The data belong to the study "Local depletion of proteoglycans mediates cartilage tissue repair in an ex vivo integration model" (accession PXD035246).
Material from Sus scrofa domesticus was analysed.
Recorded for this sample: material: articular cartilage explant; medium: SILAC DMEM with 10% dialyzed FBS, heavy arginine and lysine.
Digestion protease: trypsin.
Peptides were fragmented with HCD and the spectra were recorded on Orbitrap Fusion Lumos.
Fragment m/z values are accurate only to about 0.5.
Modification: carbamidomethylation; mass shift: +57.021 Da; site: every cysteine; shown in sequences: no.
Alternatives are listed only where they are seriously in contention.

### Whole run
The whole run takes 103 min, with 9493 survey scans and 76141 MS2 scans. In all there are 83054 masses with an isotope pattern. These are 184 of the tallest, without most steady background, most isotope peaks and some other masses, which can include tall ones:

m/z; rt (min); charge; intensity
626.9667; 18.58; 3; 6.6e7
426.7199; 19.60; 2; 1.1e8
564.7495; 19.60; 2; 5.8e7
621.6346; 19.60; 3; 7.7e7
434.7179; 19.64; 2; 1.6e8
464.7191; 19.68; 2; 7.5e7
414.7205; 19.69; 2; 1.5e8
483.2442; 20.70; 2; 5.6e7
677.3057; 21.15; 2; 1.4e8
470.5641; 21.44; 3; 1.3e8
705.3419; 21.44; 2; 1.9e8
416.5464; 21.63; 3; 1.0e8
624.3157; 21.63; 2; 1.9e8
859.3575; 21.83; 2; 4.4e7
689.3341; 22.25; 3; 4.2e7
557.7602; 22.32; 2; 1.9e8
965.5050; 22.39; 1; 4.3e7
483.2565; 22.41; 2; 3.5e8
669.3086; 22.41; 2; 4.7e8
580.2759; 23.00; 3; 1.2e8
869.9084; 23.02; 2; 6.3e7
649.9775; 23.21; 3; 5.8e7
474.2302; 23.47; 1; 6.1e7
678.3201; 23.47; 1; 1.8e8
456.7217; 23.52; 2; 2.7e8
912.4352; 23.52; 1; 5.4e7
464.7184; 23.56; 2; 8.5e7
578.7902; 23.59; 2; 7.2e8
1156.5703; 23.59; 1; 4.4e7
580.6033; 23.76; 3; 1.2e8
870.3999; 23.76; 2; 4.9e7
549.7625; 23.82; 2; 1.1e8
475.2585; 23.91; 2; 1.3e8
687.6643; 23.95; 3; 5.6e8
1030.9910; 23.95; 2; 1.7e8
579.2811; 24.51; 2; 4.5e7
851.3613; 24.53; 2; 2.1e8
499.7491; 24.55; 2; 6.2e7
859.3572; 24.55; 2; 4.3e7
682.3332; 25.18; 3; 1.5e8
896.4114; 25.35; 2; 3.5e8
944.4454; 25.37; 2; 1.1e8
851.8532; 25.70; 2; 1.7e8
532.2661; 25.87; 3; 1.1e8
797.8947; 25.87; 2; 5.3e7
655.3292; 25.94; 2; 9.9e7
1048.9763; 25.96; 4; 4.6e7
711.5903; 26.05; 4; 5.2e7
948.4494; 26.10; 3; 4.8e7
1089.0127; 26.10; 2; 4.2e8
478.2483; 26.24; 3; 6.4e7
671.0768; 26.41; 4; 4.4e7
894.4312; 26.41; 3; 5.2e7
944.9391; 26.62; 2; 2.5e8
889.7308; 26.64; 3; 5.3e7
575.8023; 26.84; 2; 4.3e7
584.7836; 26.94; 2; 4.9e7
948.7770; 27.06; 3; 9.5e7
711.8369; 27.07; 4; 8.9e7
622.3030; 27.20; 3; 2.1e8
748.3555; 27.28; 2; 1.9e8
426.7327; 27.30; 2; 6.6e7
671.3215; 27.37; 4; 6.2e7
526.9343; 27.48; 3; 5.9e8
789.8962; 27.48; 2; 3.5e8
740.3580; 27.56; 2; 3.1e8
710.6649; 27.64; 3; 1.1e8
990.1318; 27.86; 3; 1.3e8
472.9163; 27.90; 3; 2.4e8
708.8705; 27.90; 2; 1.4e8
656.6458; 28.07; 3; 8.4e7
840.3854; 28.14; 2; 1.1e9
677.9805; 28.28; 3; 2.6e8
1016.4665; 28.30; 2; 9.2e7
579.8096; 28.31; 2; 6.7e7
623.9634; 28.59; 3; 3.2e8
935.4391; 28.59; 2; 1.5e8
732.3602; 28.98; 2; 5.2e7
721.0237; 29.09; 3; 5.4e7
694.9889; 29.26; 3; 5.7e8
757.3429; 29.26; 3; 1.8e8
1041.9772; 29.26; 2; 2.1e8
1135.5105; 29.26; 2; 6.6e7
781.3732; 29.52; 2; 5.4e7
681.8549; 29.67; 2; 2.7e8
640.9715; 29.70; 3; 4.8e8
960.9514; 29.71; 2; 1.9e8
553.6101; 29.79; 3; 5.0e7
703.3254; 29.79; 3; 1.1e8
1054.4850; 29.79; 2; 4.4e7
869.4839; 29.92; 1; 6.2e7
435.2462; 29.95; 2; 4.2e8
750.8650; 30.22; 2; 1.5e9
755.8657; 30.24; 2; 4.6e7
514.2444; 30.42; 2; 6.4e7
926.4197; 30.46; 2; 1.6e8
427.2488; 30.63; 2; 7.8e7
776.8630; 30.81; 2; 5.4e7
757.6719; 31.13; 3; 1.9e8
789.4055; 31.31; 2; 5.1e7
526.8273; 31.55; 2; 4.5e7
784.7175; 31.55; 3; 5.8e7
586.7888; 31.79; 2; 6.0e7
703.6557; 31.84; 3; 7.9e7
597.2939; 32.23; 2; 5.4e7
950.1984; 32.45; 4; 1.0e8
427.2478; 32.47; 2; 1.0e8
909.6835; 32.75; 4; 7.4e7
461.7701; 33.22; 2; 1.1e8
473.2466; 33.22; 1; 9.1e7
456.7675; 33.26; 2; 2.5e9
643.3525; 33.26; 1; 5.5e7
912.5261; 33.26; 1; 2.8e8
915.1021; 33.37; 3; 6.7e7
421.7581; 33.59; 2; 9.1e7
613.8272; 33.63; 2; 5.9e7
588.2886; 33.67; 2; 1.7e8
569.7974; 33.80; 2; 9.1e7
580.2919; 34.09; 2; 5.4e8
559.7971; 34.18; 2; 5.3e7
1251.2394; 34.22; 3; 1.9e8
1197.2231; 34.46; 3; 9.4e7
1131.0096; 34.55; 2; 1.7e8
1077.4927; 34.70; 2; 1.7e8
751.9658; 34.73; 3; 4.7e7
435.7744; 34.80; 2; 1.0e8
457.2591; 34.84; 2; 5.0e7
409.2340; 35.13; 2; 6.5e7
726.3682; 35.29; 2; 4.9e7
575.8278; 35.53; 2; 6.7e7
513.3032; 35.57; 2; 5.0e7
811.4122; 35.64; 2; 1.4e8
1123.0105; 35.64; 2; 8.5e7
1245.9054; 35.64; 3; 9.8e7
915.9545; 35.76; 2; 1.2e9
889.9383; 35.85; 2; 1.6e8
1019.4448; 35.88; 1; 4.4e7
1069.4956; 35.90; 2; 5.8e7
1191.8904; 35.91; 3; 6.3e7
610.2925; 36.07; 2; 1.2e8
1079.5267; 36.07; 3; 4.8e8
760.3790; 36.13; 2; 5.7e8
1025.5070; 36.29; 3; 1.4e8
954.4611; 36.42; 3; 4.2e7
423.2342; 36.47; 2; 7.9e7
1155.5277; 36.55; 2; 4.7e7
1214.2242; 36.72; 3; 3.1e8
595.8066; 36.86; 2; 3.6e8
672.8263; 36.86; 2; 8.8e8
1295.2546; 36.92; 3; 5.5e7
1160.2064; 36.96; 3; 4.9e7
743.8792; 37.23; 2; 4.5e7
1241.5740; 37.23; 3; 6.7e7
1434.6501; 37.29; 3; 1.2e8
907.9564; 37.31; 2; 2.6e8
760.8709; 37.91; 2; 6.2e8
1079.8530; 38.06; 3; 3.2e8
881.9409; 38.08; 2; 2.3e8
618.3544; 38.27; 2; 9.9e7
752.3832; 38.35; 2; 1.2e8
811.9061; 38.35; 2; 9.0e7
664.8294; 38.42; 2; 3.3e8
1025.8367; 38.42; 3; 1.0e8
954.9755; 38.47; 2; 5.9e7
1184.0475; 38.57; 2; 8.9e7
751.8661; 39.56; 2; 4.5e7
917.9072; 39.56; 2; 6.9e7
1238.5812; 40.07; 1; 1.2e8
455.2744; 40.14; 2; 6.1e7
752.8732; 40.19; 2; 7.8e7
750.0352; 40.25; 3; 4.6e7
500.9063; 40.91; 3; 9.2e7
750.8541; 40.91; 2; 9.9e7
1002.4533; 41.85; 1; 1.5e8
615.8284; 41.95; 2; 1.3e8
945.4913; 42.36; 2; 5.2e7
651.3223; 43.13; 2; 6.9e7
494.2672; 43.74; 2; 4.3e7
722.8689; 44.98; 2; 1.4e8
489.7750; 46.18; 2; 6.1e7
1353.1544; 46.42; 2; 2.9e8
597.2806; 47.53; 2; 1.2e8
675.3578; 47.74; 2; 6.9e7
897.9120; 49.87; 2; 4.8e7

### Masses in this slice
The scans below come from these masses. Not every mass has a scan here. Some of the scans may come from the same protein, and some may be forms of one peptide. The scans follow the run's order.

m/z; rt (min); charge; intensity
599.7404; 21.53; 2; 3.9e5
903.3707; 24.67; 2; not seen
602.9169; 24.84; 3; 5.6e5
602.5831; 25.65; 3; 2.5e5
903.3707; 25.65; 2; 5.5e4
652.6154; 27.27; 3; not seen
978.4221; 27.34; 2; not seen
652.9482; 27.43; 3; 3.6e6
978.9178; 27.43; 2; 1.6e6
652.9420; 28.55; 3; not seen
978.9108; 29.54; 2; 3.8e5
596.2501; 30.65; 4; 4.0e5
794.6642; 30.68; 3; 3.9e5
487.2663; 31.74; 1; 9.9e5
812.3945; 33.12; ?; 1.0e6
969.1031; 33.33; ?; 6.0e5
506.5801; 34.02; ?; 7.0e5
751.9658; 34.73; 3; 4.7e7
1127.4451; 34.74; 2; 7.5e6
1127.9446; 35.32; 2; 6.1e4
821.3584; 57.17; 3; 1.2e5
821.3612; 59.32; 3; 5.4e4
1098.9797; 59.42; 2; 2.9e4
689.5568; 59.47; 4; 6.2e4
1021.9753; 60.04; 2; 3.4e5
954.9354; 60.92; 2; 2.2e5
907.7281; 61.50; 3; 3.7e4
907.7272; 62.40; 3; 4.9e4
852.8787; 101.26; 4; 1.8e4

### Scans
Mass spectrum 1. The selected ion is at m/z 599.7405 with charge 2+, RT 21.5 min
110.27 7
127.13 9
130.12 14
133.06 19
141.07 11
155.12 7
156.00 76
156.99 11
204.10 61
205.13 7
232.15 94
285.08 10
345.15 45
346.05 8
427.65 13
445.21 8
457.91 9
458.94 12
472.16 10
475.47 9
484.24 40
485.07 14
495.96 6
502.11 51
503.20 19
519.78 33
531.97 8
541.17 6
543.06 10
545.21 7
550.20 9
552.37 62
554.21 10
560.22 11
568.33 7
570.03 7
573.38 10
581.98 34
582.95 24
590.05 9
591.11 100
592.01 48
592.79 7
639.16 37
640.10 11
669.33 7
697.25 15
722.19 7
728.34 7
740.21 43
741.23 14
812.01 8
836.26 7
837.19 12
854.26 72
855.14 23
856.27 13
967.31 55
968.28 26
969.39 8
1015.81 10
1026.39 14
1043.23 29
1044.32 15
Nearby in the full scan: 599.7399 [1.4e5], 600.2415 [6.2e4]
Interpretation: CALNTHGCEH (firm)
Peak annotations: 133.06 [a1] | 156.00 [y1] | 204.10 [a2] | 232.15 [b2] | 285.08 [y2] | 345.15 [b3] | 427.65 [y7 2+] | 445.21 [y3] | 484.24 [y8 2+] | 502.11 [y4] | 503.20 [y4 M+1] | 519.78 [y9 2+] | 560.22 [b5] | 591.11 [p-H2O 2+] | 639.16 [y5] | 640.10 [y5 M+1] | 669.33 [a6] | 697.25 [b6] | 722.19 [y6-H2O] | 740.21 [y6] | 741.23 [y6 M+1] | 836.26 [y7-H2O] | 837.19 [y7-NH3] | 854.26 [y7] | 855.14 [y7 M+1] | 967.31 [y8] | 968.28 [y8 M+1] | 1026.39 [b9-NH3] | 1043.23 [b9] | 1044.32 [b9 M+1]

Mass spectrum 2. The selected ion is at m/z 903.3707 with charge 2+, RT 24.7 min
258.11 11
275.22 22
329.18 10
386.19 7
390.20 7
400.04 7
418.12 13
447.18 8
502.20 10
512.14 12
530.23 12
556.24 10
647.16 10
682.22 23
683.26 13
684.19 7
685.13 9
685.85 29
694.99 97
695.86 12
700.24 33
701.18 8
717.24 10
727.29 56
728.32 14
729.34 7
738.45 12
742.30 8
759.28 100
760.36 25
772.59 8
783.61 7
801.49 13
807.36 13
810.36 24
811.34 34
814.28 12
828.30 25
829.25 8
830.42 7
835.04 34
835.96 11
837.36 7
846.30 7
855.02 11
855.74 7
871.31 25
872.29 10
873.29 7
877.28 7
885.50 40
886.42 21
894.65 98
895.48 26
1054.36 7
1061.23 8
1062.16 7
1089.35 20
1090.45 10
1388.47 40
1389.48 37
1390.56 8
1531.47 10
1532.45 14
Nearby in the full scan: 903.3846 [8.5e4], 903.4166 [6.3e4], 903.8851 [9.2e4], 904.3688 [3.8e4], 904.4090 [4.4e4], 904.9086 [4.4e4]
Interpretation: HHCECSQGYSLNADK (firm)
Peak annotations: 275.22 [b2] | 447.18 [y4] | 647.16 [y6] | 810.36 [y7] | 811.34 [b6] | 835.04 [y14 2+] | 894.65 [p-H2O 2+] | 1531.47 [y13]

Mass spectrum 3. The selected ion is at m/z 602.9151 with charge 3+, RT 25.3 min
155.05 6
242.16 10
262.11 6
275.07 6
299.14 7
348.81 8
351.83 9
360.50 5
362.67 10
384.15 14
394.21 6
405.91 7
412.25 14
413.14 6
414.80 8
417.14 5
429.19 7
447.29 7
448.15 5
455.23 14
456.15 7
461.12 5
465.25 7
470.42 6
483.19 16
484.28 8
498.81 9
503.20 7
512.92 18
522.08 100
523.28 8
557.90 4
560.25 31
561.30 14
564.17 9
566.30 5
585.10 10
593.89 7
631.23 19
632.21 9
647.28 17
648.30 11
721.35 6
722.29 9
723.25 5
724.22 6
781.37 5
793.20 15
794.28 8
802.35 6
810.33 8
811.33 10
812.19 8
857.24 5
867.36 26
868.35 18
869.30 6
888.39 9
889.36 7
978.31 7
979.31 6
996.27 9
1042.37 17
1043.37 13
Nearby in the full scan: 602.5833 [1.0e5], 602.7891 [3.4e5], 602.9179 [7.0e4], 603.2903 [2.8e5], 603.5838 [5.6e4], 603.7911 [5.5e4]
Interpretation: HHCECSQGYSLNADK at M+1 (firm)
Peak annotations: 262.11 [y2] | 275.07 [b2] | 362.67 [b5 2+] | 417.14 [b3-H2O] | 429.19 [y4-H2O] | 447.29 [y4] | 461.12 [b7-H2O 2+] | 498.81 [b8 2+] | 560.25 [y5] | 561.30 [y5 M+1] | 564.17 [b4] | 647.28 [y6] | 724.22 [b5] | 793.20 [b6-H2O] | 794.28 [b6-H2O M+1] | 810.33 [y7] | 811.33 [b6] | 867.36 [y8] | 868.35 [y8 M+1] | 996.27 [b8]

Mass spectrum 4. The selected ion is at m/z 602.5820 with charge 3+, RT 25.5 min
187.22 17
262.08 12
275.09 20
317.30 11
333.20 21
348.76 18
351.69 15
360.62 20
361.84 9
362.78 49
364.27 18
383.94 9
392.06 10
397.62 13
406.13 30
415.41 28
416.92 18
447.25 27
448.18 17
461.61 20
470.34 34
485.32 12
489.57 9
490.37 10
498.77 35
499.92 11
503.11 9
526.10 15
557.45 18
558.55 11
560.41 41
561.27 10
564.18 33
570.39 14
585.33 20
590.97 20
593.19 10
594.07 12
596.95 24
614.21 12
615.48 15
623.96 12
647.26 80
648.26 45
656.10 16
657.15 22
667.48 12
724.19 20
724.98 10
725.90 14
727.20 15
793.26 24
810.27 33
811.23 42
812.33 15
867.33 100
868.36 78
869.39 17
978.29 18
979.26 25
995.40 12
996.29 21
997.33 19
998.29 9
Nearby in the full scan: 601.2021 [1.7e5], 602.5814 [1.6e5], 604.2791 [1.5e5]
The same neutral mass as scan 2, at another charge. The peaks in common include scan 2's b2, b6, y4, y6 and y7.
Interpretation: HHCECSQGYSLNADK (firm)
Peak annotations: 262.08 [y2] | 275.09 [b2] | 333.20 [y3] | 362.78 [b5 2+] | 406.13 [b6 2+ or y7 2+] | 447.25 [y4] | 470.34 [b7 2+] | 560.41 [y5] | 561.27 [y5 M+1] | 564.18 [b4] | 623.96 [b10 2+] | 647.26 [y6] | 648.26 [y6 M+1] | 724.19 [b5] | 793.26 [b6-H2O or y7-NH3] | 810.27 [y7] | 811.23 [b6] | 812.33 [b6 M+1] | 867.33 [y8] | 995.40 [y9] | 996.29 [b8]

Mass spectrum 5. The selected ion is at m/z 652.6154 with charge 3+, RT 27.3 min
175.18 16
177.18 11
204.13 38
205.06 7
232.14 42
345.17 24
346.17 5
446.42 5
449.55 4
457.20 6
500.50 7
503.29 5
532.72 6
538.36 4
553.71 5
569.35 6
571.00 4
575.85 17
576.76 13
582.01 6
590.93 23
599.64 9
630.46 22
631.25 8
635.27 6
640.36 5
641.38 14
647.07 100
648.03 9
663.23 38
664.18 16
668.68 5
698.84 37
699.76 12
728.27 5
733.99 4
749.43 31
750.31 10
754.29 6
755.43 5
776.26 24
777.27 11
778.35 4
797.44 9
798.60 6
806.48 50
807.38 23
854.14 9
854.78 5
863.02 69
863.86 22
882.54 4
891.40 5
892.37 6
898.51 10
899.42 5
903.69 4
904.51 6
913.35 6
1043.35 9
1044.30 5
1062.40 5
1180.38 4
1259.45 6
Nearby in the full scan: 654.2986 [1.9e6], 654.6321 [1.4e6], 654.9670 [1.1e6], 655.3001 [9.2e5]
Relative to scan 1, the neutral mass is about 757.36 Da heavier. Shared peaks include that scan's b2, b3 and b9. Moved by the same mass, divided by the ion's charge: that scan's y1 to 913.35 (y7 here), y4 to 1259.45 (y10 here), y7 2+ to 806.48 (y13 2+ here), y8 2+ to 863.02 (y14 2+ here), y9 2+ to 898.51 (y15 2+ here).
Interpretation: CALNTHGCEHICVNDR (firm)
Peak annotations: 175.18 [y1] | 204.13 [a2] | 232.14 [b2] | 345.17 [b3] | 457.20 [y7 2+] | 503.29 [y4] | 575.85 [y14 3+] | 590.93 [b10 2+] | 599.64 [y15 3+] | 630.46 [y10 2+] | 663.23 [y5] | 664.18 [y5 M+1] | 698.84 [y11 2+] | 749.43 [y12 2+] | 754.29 [b7] | 776.26 [y6] | 777.27 [y6 M+1] | 797.44 [y13-H2O 2+] | 806.48 [y13 2+] | 854.14 [y14-H2O 2+] | 863.02 [y14 2+] | 891.40 [b15 2+] | 898.51 [y15 2+] | 913.35 [y7] | 1043.35 [b9] | 1044.30 [b9 M+1] | 1180.38 [b10] | 1259.45 [y10]

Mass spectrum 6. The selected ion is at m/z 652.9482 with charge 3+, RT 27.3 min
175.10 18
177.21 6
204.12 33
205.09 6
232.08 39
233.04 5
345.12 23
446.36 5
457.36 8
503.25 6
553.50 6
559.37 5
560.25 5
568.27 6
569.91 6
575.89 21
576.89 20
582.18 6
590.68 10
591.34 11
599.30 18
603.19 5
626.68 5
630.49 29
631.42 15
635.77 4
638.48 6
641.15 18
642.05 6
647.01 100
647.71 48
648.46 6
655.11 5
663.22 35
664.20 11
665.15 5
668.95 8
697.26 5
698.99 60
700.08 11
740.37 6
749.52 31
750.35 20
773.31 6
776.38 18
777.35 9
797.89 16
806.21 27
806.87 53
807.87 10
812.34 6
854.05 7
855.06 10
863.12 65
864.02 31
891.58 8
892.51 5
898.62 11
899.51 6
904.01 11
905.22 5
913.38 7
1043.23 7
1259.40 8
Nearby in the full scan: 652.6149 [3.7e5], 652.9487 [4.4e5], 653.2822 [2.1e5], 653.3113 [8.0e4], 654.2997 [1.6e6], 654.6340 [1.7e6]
Interpretation: CALNTHGCEHICVNDR at M+1 (firm)
Peak annotations: 175.10 [y1] | 204.12 [a2] | 232.08 [b2] | 345.12 [b3] | 457.36 [y7 2+] | 503.25 [y4] | 560.25 [b5] | 575.89 [y14 3+] | 590.68 [b10 2+] | 599.30 [y15 3+] | 630.49 [y10 2+] | 647.71 [b11 2+] | 663.22 [y5] | 664.20 [y5 M+1] | 697.26 [b6] | 698.99 [y11 2+] | 740.37 [y12-H2O 2+] | 749.52 [y12 2+] | 776.38 [y6] | 777.35 [y6 M+1] | 806.21 [y13 2+] | 854.05 [y14-H2O 2+] | 863.12 [y14 2+] | 891.58 [b15 2+] | 898.62 [y15 2+] | 913.38 [y7] | 1259.40 [y10]

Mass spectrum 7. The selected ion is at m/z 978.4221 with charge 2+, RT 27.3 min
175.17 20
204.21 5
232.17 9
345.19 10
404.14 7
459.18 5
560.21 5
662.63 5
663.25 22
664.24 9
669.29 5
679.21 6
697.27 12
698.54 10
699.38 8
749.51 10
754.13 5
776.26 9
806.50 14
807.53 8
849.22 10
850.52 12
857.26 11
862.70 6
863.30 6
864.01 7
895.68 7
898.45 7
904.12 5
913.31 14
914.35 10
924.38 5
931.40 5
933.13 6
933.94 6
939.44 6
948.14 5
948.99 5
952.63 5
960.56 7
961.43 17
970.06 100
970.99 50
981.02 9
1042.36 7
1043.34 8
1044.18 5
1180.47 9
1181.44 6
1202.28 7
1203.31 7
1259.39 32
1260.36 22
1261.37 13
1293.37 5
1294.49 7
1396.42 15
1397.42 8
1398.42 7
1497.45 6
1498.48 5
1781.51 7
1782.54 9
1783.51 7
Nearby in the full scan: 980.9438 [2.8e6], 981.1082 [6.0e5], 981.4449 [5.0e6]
The same neutral mass as scan 5, at another charge and at about the same time. Recurring here: scan 5's y1, y5, y6, y7, y10, y12 2+, y13 2+ and y15 2+.
Interpretation: CALNTHGCEHICVNDR (firm)
Peak annotations: 175.17 [y1] | 204.21 [a2] | 232.17 [b2] | 345.19 [b3] | 404.14 [y3] | 459.18 [b4] | 560.21 [b5] | 663.25 [y5] | 664.24 [y5 M+1] | 669.29 [a6] | 679.21 [b6-H2O] | 697.27 [b6] | 749.51 [y12 2+] | 754.13 [b7] | 776.26 [y6] | 806.50 [y13 2+] | 898.45 [y15 2+] | 913.31 [y7] | 1042.36 [y8] | 1043.34 [b9] | 1044.18 [b9 M+1] | 1180.47 [b10] | 1181.44 [b10 M+1] | 1202.28 [y9] | 1259.39 [y10] | 1260.36 [y10 M+1] | 1293.37 [b11] | 1396.42 [y11] | 1397.42 [y11 M+1] | 1497.45 [y12] | 1498.48 [y12 M+1] | 1781.51 [b15]

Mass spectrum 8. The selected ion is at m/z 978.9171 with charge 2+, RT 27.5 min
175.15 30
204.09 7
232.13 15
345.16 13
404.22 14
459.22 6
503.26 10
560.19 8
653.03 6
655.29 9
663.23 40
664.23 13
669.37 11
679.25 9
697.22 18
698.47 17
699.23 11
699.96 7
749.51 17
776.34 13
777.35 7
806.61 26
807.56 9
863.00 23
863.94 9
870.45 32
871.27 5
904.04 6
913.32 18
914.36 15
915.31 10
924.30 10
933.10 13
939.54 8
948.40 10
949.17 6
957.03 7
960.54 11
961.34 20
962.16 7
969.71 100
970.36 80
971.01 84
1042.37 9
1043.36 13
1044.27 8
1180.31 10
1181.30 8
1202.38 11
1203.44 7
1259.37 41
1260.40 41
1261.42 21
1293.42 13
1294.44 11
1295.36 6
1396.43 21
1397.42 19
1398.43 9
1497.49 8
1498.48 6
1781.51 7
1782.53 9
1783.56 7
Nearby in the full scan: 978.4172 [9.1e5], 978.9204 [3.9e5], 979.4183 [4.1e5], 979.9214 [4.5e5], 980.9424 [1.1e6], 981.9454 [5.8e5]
Interpretation: CALNTHGCEHICVNDR at M+1 (firm)
Peak annotations: 175.15 [y1] | 204.09 [a2] | 232.13 [b2] | 345.16 [b3] | 404.22 [y3] | 459.22 [b4] | 503.26 [y4] | 560.19 [b5] | 663.23 [y5] | 664.23 [y5 M+1] | 669.37 [a6] | 679.25 [b6-H2O] | 697.22 [b6] | 749.51 [y12 2+] | 776.34 [y6] | 777.35 [y6 M+1] | 806.61 [y13 2+] | 863.00 [y14 2+] | 913.32 [y7] | 969.71 [p-H2O 2+] | 970.36 [p-NH3 2+] | 1042.37 [y8] | 1043.36 [b9] | 1044.27 [b9 M+1] | 1180.31 [b10] | 1181.30 [b10 M+1] | 1202.38 [y9] | 1203.44 [y9 M+1] | 1259.37 [y10] | 1293.42 [b11] | 1294.44 [b11 M+1] | 1396.43 [y11] | 1397.42 [y11 M+1] | 1497.49 [y12] | 1498.48 [y12 M+1] | 1781.51 [b15] | 1782.53 [b15 M+1]

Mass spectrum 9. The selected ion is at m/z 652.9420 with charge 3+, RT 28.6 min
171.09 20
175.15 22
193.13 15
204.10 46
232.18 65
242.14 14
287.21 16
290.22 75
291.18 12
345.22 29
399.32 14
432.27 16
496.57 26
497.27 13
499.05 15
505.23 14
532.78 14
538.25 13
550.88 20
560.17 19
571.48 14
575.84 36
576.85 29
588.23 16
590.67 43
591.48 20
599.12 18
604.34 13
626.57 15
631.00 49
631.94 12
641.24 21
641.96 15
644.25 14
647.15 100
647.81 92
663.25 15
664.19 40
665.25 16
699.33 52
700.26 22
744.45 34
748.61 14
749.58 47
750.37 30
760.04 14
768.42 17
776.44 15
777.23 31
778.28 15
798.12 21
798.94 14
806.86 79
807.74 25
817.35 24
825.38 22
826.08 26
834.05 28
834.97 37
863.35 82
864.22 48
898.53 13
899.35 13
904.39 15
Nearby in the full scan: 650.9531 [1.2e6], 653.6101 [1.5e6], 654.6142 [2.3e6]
Against scan 7, this peptide measures about 0.97 Da heavier. The peaks in common include scan 7's b2, b3, y1 and y13 2+.
Interpretation: CALNTHGCEHICVN(+0.98)DR (firm)
Peak annotations: 175.15 [y1] | 204.10 [a2] | 232.18 [b2] | 290.22 [y2] | 345.22 [b3] | 590.67 [b10 2+] | 631.00 [y10 2+] | 664.19 [y5] | 665.25 [y5 M+1] | 699.33 [y11 2+] | 777.23 [b13 2+ or y6] | 806.86 [y13 2+] | 863.35 [y14 2+]

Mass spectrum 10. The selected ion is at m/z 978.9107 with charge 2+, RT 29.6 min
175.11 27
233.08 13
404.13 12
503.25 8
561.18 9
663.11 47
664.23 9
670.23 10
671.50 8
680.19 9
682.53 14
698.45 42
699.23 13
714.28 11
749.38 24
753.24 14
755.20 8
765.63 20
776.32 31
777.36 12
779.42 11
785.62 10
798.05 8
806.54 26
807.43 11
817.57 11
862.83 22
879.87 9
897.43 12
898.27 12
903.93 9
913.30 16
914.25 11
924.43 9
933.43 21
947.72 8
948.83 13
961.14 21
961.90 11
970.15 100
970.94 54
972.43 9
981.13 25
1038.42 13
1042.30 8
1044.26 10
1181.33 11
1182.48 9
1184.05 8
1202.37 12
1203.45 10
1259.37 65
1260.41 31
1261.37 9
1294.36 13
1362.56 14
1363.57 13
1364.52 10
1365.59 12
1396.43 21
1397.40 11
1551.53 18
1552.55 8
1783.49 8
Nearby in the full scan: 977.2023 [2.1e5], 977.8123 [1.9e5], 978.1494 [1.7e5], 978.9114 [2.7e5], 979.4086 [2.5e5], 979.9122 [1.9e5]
Interpretation: unidentified

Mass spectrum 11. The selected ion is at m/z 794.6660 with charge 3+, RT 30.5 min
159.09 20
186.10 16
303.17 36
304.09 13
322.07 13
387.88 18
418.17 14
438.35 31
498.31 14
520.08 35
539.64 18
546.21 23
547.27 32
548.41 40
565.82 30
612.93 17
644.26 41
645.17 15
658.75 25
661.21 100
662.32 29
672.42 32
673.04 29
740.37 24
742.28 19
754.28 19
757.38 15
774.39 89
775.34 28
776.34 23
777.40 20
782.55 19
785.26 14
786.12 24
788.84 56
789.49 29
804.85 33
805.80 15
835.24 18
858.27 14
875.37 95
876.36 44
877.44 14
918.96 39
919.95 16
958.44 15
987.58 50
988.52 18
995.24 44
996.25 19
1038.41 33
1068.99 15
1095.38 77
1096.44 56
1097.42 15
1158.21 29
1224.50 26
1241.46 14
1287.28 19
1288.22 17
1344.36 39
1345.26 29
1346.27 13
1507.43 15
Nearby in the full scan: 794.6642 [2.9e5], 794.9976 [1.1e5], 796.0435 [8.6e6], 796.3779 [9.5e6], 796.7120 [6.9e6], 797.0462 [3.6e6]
Interpretation: TGSYHCECYEGYTLNEDRK (firm)
Peak annotations: 159.09 [b2] | 303.17 [y2] | 387.88 [y6 2+] | 418.17 [y3] | 438.35 [y7 2+] | 498.31 [b8 2+] | 539.64 [y9-NH3 2+ or y9-H2O 2+] | 546.21 [b5] | 547.27 [y4] | 548.41 [y9 2+] | 612.93 [y10 2+ or y14 3+] | 644.26 [b10 2+] | 658.75 [y15 3+] | 661.21 [y5] | 662.32 [y5 M+1] | 672.42 [b11 2+] | 742.28 [y17 3+] | 754.28 [b12 2+] | 757.38 [y6-NH3] | 774.39 [y6 or y12 2+] | 788.84 [p-H2O 3+] | 804.85 [b13 2+] | 835.24 [b7] | 858.27 [y7-NH3] | 875.37 [y7] | 876.36 [y7 M+1] | 918.96 [y14 2+] | 987.58 [y15 2+] | 995.24 [b8] | 996.25 [b8 M+1] | 1038.41 [y8] | 1068.99 [y16 2+] | 1095.38 [y9] | 1096.44 [y9 M+1] | 1158.21 [b9] | 1224.50 [y10] | 1287.28 [b10] | 1288.22 [b10 M+1] | 1344.36 [b11] | 1345.26 [b11 M+1] | 1507.43 [b12]

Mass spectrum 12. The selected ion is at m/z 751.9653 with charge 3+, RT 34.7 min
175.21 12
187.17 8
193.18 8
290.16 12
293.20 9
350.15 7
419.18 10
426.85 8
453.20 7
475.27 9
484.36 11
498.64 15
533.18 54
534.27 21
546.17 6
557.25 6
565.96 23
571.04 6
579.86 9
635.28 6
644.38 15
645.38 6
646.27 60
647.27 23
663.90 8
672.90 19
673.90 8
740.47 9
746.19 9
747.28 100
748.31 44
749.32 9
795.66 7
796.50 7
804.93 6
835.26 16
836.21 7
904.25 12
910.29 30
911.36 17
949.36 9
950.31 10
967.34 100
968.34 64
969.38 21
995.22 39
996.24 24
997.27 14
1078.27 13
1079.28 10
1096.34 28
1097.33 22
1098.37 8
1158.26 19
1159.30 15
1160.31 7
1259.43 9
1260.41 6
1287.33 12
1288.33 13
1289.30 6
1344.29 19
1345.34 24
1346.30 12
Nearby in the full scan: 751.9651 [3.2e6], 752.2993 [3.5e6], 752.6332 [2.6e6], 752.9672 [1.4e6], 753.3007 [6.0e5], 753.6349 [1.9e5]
Relative to scan 11, this peptide measures about 128.10 Da lighter. Shared peaks include that scan's b7, b8, b9, b10, b10 2+, b11, b11 2+ and b13 2+. Moved by the same mass: scan 11's y3 to 290.16 (y2 here), y4 to 419.18 (y3 here), y5 to 533.18 (y4 here), y7 to 747.28 (y6 here), y8 to 910.29 (y7 here).
Interpretation: TGSYHCECYEGYTLNEDR (firm)
Peak annotations: 290.16 [y2] | 419.18 [y3] | 484.36 [y8 2+] | 533.18 [y4] | 534.27 [y4 M+1] | 546.17 [b5] | 579.86 [b9 2+] | 635.28 [b10-H2O 2+] | 644.38 [b10 2+] | 646.27 [y5] | 647.27 [y5 M+1] | 672.90 [b11 2+] | 746.19 [p-H2O 3+] | 747.28 [y6] | 748.31 [y6 M+1] | 795.66 [b13-H2O 2+] | 804.93 [b13 2+] | 835.26 [b7] | 836.21 [b7 M+1] | 910.29 [y7] | 911.36 [y7 M+1] | 949.36 [y8-H2O] | 950.31 [y8-NH3] | 967.34 [y8] | 968.34 [y8 M+1] | 995.22 [b8] | 996.24 [b8 M+1] | 1096.34 [y9] | 1097.33 [y9 M+1] | 1158.26 [b9] | 1159.30 [b9 M+1] | 1259.43 [y10] | 1260.41 [y10 M+1] | 1287.33 [b10] | 1344.29 [b11]

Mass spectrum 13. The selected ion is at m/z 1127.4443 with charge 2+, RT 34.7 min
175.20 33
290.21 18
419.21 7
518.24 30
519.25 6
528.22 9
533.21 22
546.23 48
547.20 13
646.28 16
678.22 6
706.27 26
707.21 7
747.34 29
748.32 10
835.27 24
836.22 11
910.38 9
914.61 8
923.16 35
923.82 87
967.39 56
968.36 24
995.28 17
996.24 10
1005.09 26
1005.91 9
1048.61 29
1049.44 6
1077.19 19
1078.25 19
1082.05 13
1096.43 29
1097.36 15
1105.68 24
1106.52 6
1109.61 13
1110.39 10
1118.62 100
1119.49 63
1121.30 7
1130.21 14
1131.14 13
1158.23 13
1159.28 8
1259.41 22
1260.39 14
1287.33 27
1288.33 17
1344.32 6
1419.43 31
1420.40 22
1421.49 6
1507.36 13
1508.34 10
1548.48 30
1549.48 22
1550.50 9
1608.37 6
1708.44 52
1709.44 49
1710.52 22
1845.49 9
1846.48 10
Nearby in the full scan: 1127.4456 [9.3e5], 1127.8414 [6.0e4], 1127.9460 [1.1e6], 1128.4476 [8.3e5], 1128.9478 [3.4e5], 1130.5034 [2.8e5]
Same neutral mass as scan 12, at another charge and at about the same time. Shared peaks include that scan's y3, y4, y5, y6, y7, y8, y9 and y10.
Interpretation: TGSYHCECYEGYTLNEDR (firm)
Peak annotations: 175.20 [y1] | 290.21 [y2] | 419.21 [y3] | 518.24 [a5] | 528.22 [b5-H2O] | 533.21 [y4] | 546.23 [b5] | 547.20 [b5 M+1] | 646.28 [y5] | 678.22 [a6] | 706.27 [b6] | 707.21 [b6 M+1] | 747.34 [y6] | 748.32 [y6 M+1] | 835.27 [b7] | 836.22 [b7 M+1] | 910.38 [y7] | 923.82 [y14 2+] | 967.39 [y8] | 968.36 [y8 M+1] | 995.28 [b8] | 996.24 [b8 M+1] | 1005.09 [y15 2+] | 1048.61 [y16 2+] | 1077.19 [y17 2+] | 1096.43 [y9] | 1097.36 [y9 M+1] | 1118.62 [p-H2O 2+] | 1158.23 [b9] | 1159.28 [b9 M+1] | 1259.41 [y10] | 1260.39 [y10 M+1] | 1287.33 [b10] | 1288.33 [b10 M+1] | 1344.32 [b11] | 1419.43 [y11] | 1420.40 [y11 M+1] | 1507.36 [b12] | 1508.34 [b12 M+1] | 1548.48 [y12] | 1549.48 [y12 M+1] | 1608.37 [b13] | 1708.44 [y13] | 1709.44 [y13 M+1] | 1845.49 [y14] | 1846.48 [y14 M+1]

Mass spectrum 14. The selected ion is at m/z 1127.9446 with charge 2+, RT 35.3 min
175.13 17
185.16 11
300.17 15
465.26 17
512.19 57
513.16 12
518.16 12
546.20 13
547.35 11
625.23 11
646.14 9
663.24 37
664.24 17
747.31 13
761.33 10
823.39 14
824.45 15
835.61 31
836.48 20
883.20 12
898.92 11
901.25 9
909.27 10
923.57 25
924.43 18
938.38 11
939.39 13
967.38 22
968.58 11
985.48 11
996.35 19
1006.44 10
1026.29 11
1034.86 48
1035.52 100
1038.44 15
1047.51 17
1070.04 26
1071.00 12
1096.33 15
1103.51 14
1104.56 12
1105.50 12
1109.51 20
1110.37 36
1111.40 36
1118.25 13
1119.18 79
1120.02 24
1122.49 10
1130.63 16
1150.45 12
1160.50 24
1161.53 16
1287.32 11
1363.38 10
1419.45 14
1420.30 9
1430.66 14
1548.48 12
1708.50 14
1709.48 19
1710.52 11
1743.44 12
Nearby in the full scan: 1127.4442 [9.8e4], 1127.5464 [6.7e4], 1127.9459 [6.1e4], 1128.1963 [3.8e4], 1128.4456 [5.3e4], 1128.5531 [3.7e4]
Interpretation: TGSYHCECYEGYTLNEDR at M+1 (firm)
Peak annotations: 175.13 [y1] | 518.16 [a5] | 546.20 [b5] | 646.14 [y5] | 747.31 [y6] | 835.61 [b7] | 836.48 [b7 M+1] | 923.57 [y14 2+] | 967.38 [y8] | 1096.33 [y9] | 1118.25 [p-H2O 2+] | 1287.32 [b10] | 1419.45 [y11] | 1420.30 [y11 M+1] | 1548.48 [y12] | 1708.50 [y13]

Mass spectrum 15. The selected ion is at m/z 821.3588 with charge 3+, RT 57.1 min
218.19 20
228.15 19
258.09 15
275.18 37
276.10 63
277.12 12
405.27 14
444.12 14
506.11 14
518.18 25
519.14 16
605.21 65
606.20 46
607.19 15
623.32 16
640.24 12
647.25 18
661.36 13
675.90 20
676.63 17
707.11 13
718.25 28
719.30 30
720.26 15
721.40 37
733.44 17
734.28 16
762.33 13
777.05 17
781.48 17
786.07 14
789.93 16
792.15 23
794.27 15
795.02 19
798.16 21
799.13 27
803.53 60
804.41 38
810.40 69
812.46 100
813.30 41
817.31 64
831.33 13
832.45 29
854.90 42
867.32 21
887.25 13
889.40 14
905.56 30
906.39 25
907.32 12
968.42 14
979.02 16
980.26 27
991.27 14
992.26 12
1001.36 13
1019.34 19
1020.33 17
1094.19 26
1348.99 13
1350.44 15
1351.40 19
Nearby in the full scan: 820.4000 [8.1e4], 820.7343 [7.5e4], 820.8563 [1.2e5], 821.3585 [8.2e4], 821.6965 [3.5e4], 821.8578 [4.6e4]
Interpretation: FQETFCALDPCLLGTHQCQH (firm)
Peak annotations: 258.09 [b2-H2O] | 276.10 [b2] | 405.27 [b3] | 444.12 [y3] | 506.11 [b4] | 605.21 [b10 2+] | 675.90 [y11 2+] | 733.44 [y12 2+] | 789.93 [y13 2+] | 810.40 [y6] | 867.32 [y7] | 905.56 [y15 2+] | 979.02 [y16 2+] | 1094.19 [y18 2+] | 1350.44 [y11]

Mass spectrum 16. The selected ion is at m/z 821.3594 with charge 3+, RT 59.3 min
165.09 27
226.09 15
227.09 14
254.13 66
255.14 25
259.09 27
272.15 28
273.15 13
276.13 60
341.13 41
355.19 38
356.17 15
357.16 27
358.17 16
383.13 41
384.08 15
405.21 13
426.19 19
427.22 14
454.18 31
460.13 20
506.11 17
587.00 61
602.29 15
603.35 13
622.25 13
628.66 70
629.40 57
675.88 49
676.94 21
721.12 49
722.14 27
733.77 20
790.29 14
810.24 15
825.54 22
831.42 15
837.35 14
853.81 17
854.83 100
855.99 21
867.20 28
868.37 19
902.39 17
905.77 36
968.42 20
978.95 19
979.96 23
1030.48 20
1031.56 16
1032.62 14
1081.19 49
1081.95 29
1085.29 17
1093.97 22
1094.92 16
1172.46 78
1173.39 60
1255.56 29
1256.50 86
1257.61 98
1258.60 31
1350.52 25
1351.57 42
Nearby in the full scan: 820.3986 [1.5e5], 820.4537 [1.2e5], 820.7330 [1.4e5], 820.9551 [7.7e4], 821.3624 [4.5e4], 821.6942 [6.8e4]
The same precursor as scan 15, but 2 min later. The peaks in common include that scan's y7, y11, y11 2+, y12 2+, y13 2+, y15 2+, y16 2+ and y18 2+.
Interpretation: FQETFCALDPCLLGTHQCQH (firm)
Peak annotations: 259.09 [b2-NH3] | 276.13 [b2] | 355.19 [y5 2+] | 405.21 [b3] | 426.19 [y3-H2O] | 506.11 [b4] | 675.88 [y11 2+] | 733.77 [y12 2+] | 790.29 [y13 2+] | 810.24 [y6] | 825.54 [y14 2+] | 867.20 [y7] | 868.37 [y7 M+1] | 905.77 [y15 2+] | 978.95 [y16 2+] | 1081.19 [b18-H2O 2+] | 1093.97 [y18 2+] | 1350.52 [y11]

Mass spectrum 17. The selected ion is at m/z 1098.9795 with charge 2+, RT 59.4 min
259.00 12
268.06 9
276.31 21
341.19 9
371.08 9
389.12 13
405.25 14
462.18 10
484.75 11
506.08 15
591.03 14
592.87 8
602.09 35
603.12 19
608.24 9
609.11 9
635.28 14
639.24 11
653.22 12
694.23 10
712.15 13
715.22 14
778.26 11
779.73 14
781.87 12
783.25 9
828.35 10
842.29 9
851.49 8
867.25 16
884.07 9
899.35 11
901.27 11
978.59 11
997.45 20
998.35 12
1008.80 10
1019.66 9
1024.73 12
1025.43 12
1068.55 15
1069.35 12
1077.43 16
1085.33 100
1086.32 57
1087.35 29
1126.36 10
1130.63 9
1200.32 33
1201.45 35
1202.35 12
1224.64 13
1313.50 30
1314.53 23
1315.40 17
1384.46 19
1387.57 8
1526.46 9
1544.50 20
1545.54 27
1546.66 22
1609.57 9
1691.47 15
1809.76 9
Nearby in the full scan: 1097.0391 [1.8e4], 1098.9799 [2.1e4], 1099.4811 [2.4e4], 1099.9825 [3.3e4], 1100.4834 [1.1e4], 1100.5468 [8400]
Against scan 15, this peptide measures about 265.11 Da lighter. Recurring here: scan 15's b4. Shifted by that mass: scan 15's y7 to 602.09 (y5 here), y11 to 1085.33 (y9 here).
Interpretation: FQETFCALDPCLLGTHQC (firm)
Peak annotations: 259.00 [b2-NH3] | 506.08 [b4] | 602.09 [y5] | 635.28 [b5-H2O] | 653.22 [b5] | 715.22 [y6] | 828.35 [y7] | 867.25 [b7-NH3] | 997.45 [b8] | 998.35 [b8 M+1] | 1025.43 [y17 2+] | 1085.33 [y9] | 1086.32 [y9 M+1] | 1200.32 [y10] | 1313.50 [y11] | 1314.53 [y11 M+1] | 1384.46 [y12] | 1544.50 [y13] | 1691.47 [y14]

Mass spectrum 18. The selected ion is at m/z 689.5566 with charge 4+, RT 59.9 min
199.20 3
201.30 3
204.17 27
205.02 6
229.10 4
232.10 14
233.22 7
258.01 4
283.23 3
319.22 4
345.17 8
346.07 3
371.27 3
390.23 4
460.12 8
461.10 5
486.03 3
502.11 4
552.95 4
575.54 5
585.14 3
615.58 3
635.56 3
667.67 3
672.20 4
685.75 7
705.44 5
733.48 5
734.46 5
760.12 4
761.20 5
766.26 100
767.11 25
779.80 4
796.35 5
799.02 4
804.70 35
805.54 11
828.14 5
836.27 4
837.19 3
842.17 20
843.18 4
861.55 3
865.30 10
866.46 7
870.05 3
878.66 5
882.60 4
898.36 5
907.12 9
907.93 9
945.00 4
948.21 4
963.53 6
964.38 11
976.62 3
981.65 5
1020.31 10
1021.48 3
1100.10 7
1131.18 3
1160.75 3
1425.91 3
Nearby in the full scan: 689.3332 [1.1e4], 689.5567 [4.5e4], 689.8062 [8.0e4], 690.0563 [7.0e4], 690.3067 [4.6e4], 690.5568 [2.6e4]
Interpretation: CALDPCLLGTHQCQHVCISDGEGK (firm)
Peak annotations: 204.17 [y2] | 232.10 [b2] | 345.17 [b3] | 390.23 [y4] | 460.12 [b4] | 705.44 [y7] | 766.26 [y20 3+] | 804.70 [y21 3+] | 842.17 [y22 3+] | 865.30 [y8] | 907.12 [y16 2+] | 963.53 [y17 2+] | 964.38 [y9] | 1020.31 [y18 2+] | 1100.10 [y19 2+]

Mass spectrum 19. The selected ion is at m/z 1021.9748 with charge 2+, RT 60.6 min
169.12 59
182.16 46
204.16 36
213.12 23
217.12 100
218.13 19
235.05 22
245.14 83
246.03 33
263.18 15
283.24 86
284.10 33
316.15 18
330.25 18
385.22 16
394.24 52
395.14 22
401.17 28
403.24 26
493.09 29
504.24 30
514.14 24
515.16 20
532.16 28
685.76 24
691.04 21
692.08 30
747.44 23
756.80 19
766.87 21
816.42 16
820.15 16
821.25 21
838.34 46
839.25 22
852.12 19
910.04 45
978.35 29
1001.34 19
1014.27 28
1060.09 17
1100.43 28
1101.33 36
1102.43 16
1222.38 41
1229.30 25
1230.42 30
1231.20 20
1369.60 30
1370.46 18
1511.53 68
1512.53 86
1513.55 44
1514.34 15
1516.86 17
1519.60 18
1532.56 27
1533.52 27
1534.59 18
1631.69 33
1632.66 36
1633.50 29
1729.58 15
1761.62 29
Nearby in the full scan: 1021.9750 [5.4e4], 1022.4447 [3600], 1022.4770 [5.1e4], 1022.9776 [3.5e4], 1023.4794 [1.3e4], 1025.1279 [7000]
Interpretation: LMASEPLDEHVFYVETY (firm)
Peak annotations: 182.16 [y1] | 217.12 [a2] | 245.14 [b2] | 283.24 [y2] | 316.15 [b3] | 385.22 [b4-H2O] | 403.24 [b4] | 493.09 [y4-H2O] | 504.24 [a5] | 514.14 [b5-H2O] | 532.16 [b5] | 747.44 [y12-H2O 2+] | 756.80 [y12 2+] | 766.87 [b13 2+] | 816.42 [b14 2+] | 821.25 [y6] | 1222.38 [b11] | 1369.60 [b12] | 1370.46 [b12 M+1] | 1511.53 [y12] | 1532.56 [b13] | 1533.52 [b13 M+1] | 1631.69 [b14] | 1632.66 [b14 M+1]

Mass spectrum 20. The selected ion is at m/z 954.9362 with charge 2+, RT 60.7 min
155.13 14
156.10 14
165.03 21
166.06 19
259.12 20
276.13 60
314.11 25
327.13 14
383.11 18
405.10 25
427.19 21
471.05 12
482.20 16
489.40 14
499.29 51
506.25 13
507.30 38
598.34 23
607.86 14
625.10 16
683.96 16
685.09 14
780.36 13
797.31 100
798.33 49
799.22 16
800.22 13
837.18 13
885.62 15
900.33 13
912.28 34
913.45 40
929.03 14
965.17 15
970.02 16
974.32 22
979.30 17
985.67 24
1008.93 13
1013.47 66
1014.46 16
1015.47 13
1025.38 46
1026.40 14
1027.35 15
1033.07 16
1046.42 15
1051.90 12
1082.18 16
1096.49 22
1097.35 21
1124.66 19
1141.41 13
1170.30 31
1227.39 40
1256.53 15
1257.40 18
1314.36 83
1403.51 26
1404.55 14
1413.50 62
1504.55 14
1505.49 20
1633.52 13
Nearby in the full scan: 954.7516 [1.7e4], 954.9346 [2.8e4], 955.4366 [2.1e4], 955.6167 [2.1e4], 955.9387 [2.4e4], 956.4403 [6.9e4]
Against scan 17, this peptide measures about 288.09 Da lighter. Shared peaks include scan 17's b4. Shifted by that mass: scan 17's y5 to 314.11 (y3 here), y6 to 427.19 (y4 here), y9 to 797.31 (y7 here), y10 to 912.28 (y8 here), y11 to 1025.38 (y9 here).
Interpretation: FQETFCALDPCLLGTH (firm)
Peak annotations: 259.12 [b2-NH3] | 276.13 [b2] | 314.11 [y3] | 405.10 [b3] | 427.19 [y4] | 506.25 [b4] | 797.31 [y7] | 798.33 [y7 M+1] | 912.28 [y8] | 979.30 [b8-H2O] | 1025.38 [y9] | 1026.40 [y9 M+1] | 1096.49 [y10] | 1256.53 [y11] | 1403.51 [y12] | 1404.55 [y12 M+1] | 1504.55 [y13] | 1633.52 [y14]

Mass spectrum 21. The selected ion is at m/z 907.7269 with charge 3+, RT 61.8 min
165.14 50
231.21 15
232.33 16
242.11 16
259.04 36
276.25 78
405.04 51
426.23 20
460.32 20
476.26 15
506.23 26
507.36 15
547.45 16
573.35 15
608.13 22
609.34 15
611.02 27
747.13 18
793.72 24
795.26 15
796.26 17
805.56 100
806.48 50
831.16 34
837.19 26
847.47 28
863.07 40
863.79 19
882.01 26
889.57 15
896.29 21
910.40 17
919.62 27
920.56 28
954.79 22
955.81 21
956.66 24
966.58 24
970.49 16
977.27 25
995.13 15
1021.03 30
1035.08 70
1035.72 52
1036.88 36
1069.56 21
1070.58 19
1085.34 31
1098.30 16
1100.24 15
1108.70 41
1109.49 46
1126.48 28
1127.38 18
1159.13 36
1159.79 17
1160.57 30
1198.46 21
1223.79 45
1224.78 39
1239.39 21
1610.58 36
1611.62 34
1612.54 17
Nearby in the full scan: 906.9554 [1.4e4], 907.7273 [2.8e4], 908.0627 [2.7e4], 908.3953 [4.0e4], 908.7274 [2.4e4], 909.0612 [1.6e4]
Compared with scan 16, the neutral mass is about 259.10 Da heavier. The peaks in common include that scan's b2, b3 and b4. Moved by the same mass, divided by the ion's charge: that scan's y6 to 1069.56 (y8 here), y7 to 1126.48 (y9 here), y11 2+ to 805.56 (y13 2+ here), y12 2+ to 863.07 (y14 2+ here), y13 2+ to 919.62 (y15 2+ here).
Interpretation: FQETFCALDPCLLGTHQCQHVC (firm)
Peak annotations: 259.04 [b2-NH3] | 276.25 [b2] | 405.04 [b3] | 506.23 [b4] | 795.26 [b6-H2O] | 796.26 [b6-NH3 or y13-H2O 2+] | 805.56 [y13 2+] | 831.16 [y6] | 863.07 [y14 2+] | 910.40 [y15-H2O 2+] | 919.62 [y15 2+] | 954.79 [y16 2+] | 1035.08 [y17 2+] | 1069.56 [y8] | 1108.70 [y18 2+] | 1126.48 [y9] | 1127.38 [y9 M+1] | 1159.13 [y19 2+] | 1223.79 [y20 2+] | 1239.39 [y10]

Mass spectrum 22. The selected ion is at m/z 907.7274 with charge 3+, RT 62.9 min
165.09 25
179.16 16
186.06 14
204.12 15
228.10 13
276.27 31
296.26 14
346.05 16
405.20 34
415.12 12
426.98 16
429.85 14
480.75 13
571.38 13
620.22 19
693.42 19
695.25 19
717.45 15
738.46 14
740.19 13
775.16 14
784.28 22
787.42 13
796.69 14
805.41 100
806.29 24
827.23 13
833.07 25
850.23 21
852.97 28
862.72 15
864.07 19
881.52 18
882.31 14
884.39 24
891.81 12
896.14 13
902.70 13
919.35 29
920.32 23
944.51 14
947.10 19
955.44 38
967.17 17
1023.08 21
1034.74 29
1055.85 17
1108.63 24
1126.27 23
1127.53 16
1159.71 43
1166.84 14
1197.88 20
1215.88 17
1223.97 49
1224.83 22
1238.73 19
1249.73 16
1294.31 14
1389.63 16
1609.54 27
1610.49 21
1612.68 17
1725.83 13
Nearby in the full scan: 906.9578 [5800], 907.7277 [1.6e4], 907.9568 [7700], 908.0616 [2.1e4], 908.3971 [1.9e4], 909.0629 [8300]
Same precursor as scan 21. Shared peaks include scan 21's b2, b3, y9, y13 2+, y14 2+, y15 2+, y18 2+ and y20 2+.
Interpretation: FQETFCALDPCLLGTHQCQHVC (firm)
Peak annotations: 179.16 [y1] | 276.27 [b2] | 405.20 [b3] | 415.12 [y3] | 620.22 [y10 2+] | 805.41 [y13 2+] | 827.23 [b14 2+] | 862.72 [y14 2+] | 884.39 [b7] | 919.35 [y15 2+] | 1108.63 [y18 2+] | 1126.27 [y9] | 1223.97 [y20 2+] | 1609.54 [y13] | 1610.49 [y13 M+1]

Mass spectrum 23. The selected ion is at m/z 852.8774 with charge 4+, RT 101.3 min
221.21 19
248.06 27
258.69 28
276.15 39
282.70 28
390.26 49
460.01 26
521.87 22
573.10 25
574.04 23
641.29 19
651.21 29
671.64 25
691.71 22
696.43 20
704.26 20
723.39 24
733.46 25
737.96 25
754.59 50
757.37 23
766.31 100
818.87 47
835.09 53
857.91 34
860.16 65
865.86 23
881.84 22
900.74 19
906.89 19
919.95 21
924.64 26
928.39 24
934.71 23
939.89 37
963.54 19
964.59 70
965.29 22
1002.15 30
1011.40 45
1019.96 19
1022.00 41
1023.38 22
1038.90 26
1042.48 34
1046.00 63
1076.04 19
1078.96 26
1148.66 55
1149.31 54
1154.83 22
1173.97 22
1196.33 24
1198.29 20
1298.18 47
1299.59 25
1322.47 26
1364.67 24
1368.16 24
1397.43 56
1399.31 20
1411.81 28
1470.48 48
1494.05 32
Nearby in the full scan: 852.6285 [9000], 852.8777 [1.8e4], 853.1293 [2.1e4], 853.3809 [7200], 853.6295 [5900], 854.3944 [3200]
Interpretation: FQETFCALDPCLLGTHQCQHVCISDGEGK at M+1 (good)
Peak annotations: 248.06 [a2] | 276.15 [b2] | 390.26 [y4] | 766.31 [y20 3+] | 906.89 [y16 2+] | 939.89 [b23 3+] | 963.54 [y17 2+] | 964.59 [y9] | 1002.15 [y26 3+] | 1019.96 [y18 2+] | 1148.66 [y20 2+] | 1298.18 [y23 2+]

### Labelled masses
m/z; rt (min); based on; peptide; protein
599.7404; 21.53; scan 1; CALNTHGCEH; Matrilin-3 (A0A8D1X8N0)
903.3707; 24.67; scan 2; HHCECSQGYSLNADK; Matrilin-3 (A0A8D1X8N0)
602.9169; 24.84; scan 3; HHCECSQGYSLNADK at M+1; Matrilin-3 (A0A8D1X8N0)
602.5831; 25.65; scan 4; HHCECSQGYSLNADK; Matrilin-3 (A0A8D1X8N0)
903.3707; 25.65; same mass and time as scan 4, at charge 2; HHCECSQGYSLNADK; Matrilin-3 (A0A8D1X8N0)
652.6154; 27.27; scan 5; CALNTHGCEHICVNDR; Matrilin-3 (A0A8D1X8N0)
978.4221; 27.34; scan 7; CALNTHGCEHICVNDR; Matrilin-3 (A0A8D1X8N0)
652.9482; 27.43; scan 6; CALNTHGCEHICVNDR at M+1; Matrilin-3 (A0A8D1X8N0)
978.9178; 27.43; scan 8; CALNTHGCEHICVNDR at M+1; Matrilin-3 (A0A8D1X8N0)
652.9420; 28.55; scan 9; CALNTHGCEHICVN(+0.98)DR; Matrilin-3 (A0A8D1X8N0)
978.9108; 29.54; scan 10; unassigned; -
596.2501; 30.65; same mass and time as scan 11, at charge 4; TGSYHCECYEGYTLNEDRK; Matrilin-3 (A0A8D1X8N0)
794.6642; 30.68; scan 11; TGSYHCECYEGYTLNEDRK; Matrilin-3 (A0A8D1X8N0)
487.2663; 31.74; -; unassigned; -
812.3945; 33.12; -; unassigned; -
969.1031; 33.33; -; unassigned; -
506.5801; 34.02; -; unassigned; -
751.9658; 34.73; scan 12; TGSYHCECYEGYTLNEDR; Matrilin-3 (A0A8D1X8N0)
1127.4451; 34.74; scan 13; TGSYHCECYEGYTLNEDR; Matrilin-3 (A0A8D1X8N0)
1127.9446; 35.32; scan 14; TGSYHCECYEGYTLNEDR at M+1; Matrilin-3 (A0A8D1X8N0)
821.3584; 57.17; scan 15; FQETFCALDPCLLGTHQCQH; Matrilin-3 (A0A8D1X8N0)
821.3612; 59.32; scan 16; FQETFCALDPCLLGTHQCQH; Matrilin-3 (A0A8D1X8N0)
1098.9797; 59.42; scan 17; FQETFCALDPCLLGTHQC; Matrilin-3 (A0A8D1X8N0)
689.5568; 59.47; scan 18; CALDPCLLGTHQCQHVCISDGEGK; Matrilin-3 (A0A8D1X8N0)
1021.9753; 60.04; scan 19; LMASEPLDEHVFYVETY; Matrilin-3 (A0A8D1X8N0)
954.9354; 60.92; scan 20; FQETFCALDPCLLGTH; Matrilin-3 (A0A8D1X8N0)
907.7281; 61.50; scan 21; FQETFCALDPCLLGTHQCQHVC; Matrilin-3 (A0A8D1X8N0)
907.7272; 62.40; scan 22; FQETFCALDPCLLGTHQCQHVC; Matrilin-3 (A0A8D1X8N0)
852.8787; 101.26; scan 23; FQETFCALDPCLLGTHQCQHVCISDGEGK at M+1; Matrilin-3 (A0A8D1X8N0)

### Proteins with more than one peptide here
- Scans 1, 2, 3, 4, 5, 6, 7, 8, 9, 11, 12, 13, 14, 15, 16, 17, 18, 19, 20, 21, 22 and 23: 12 peptides of Matrilin-3 (A0A8D1X8N0). These scans cover residues 260-276, 286-329 and 338-372 of its 512 residues.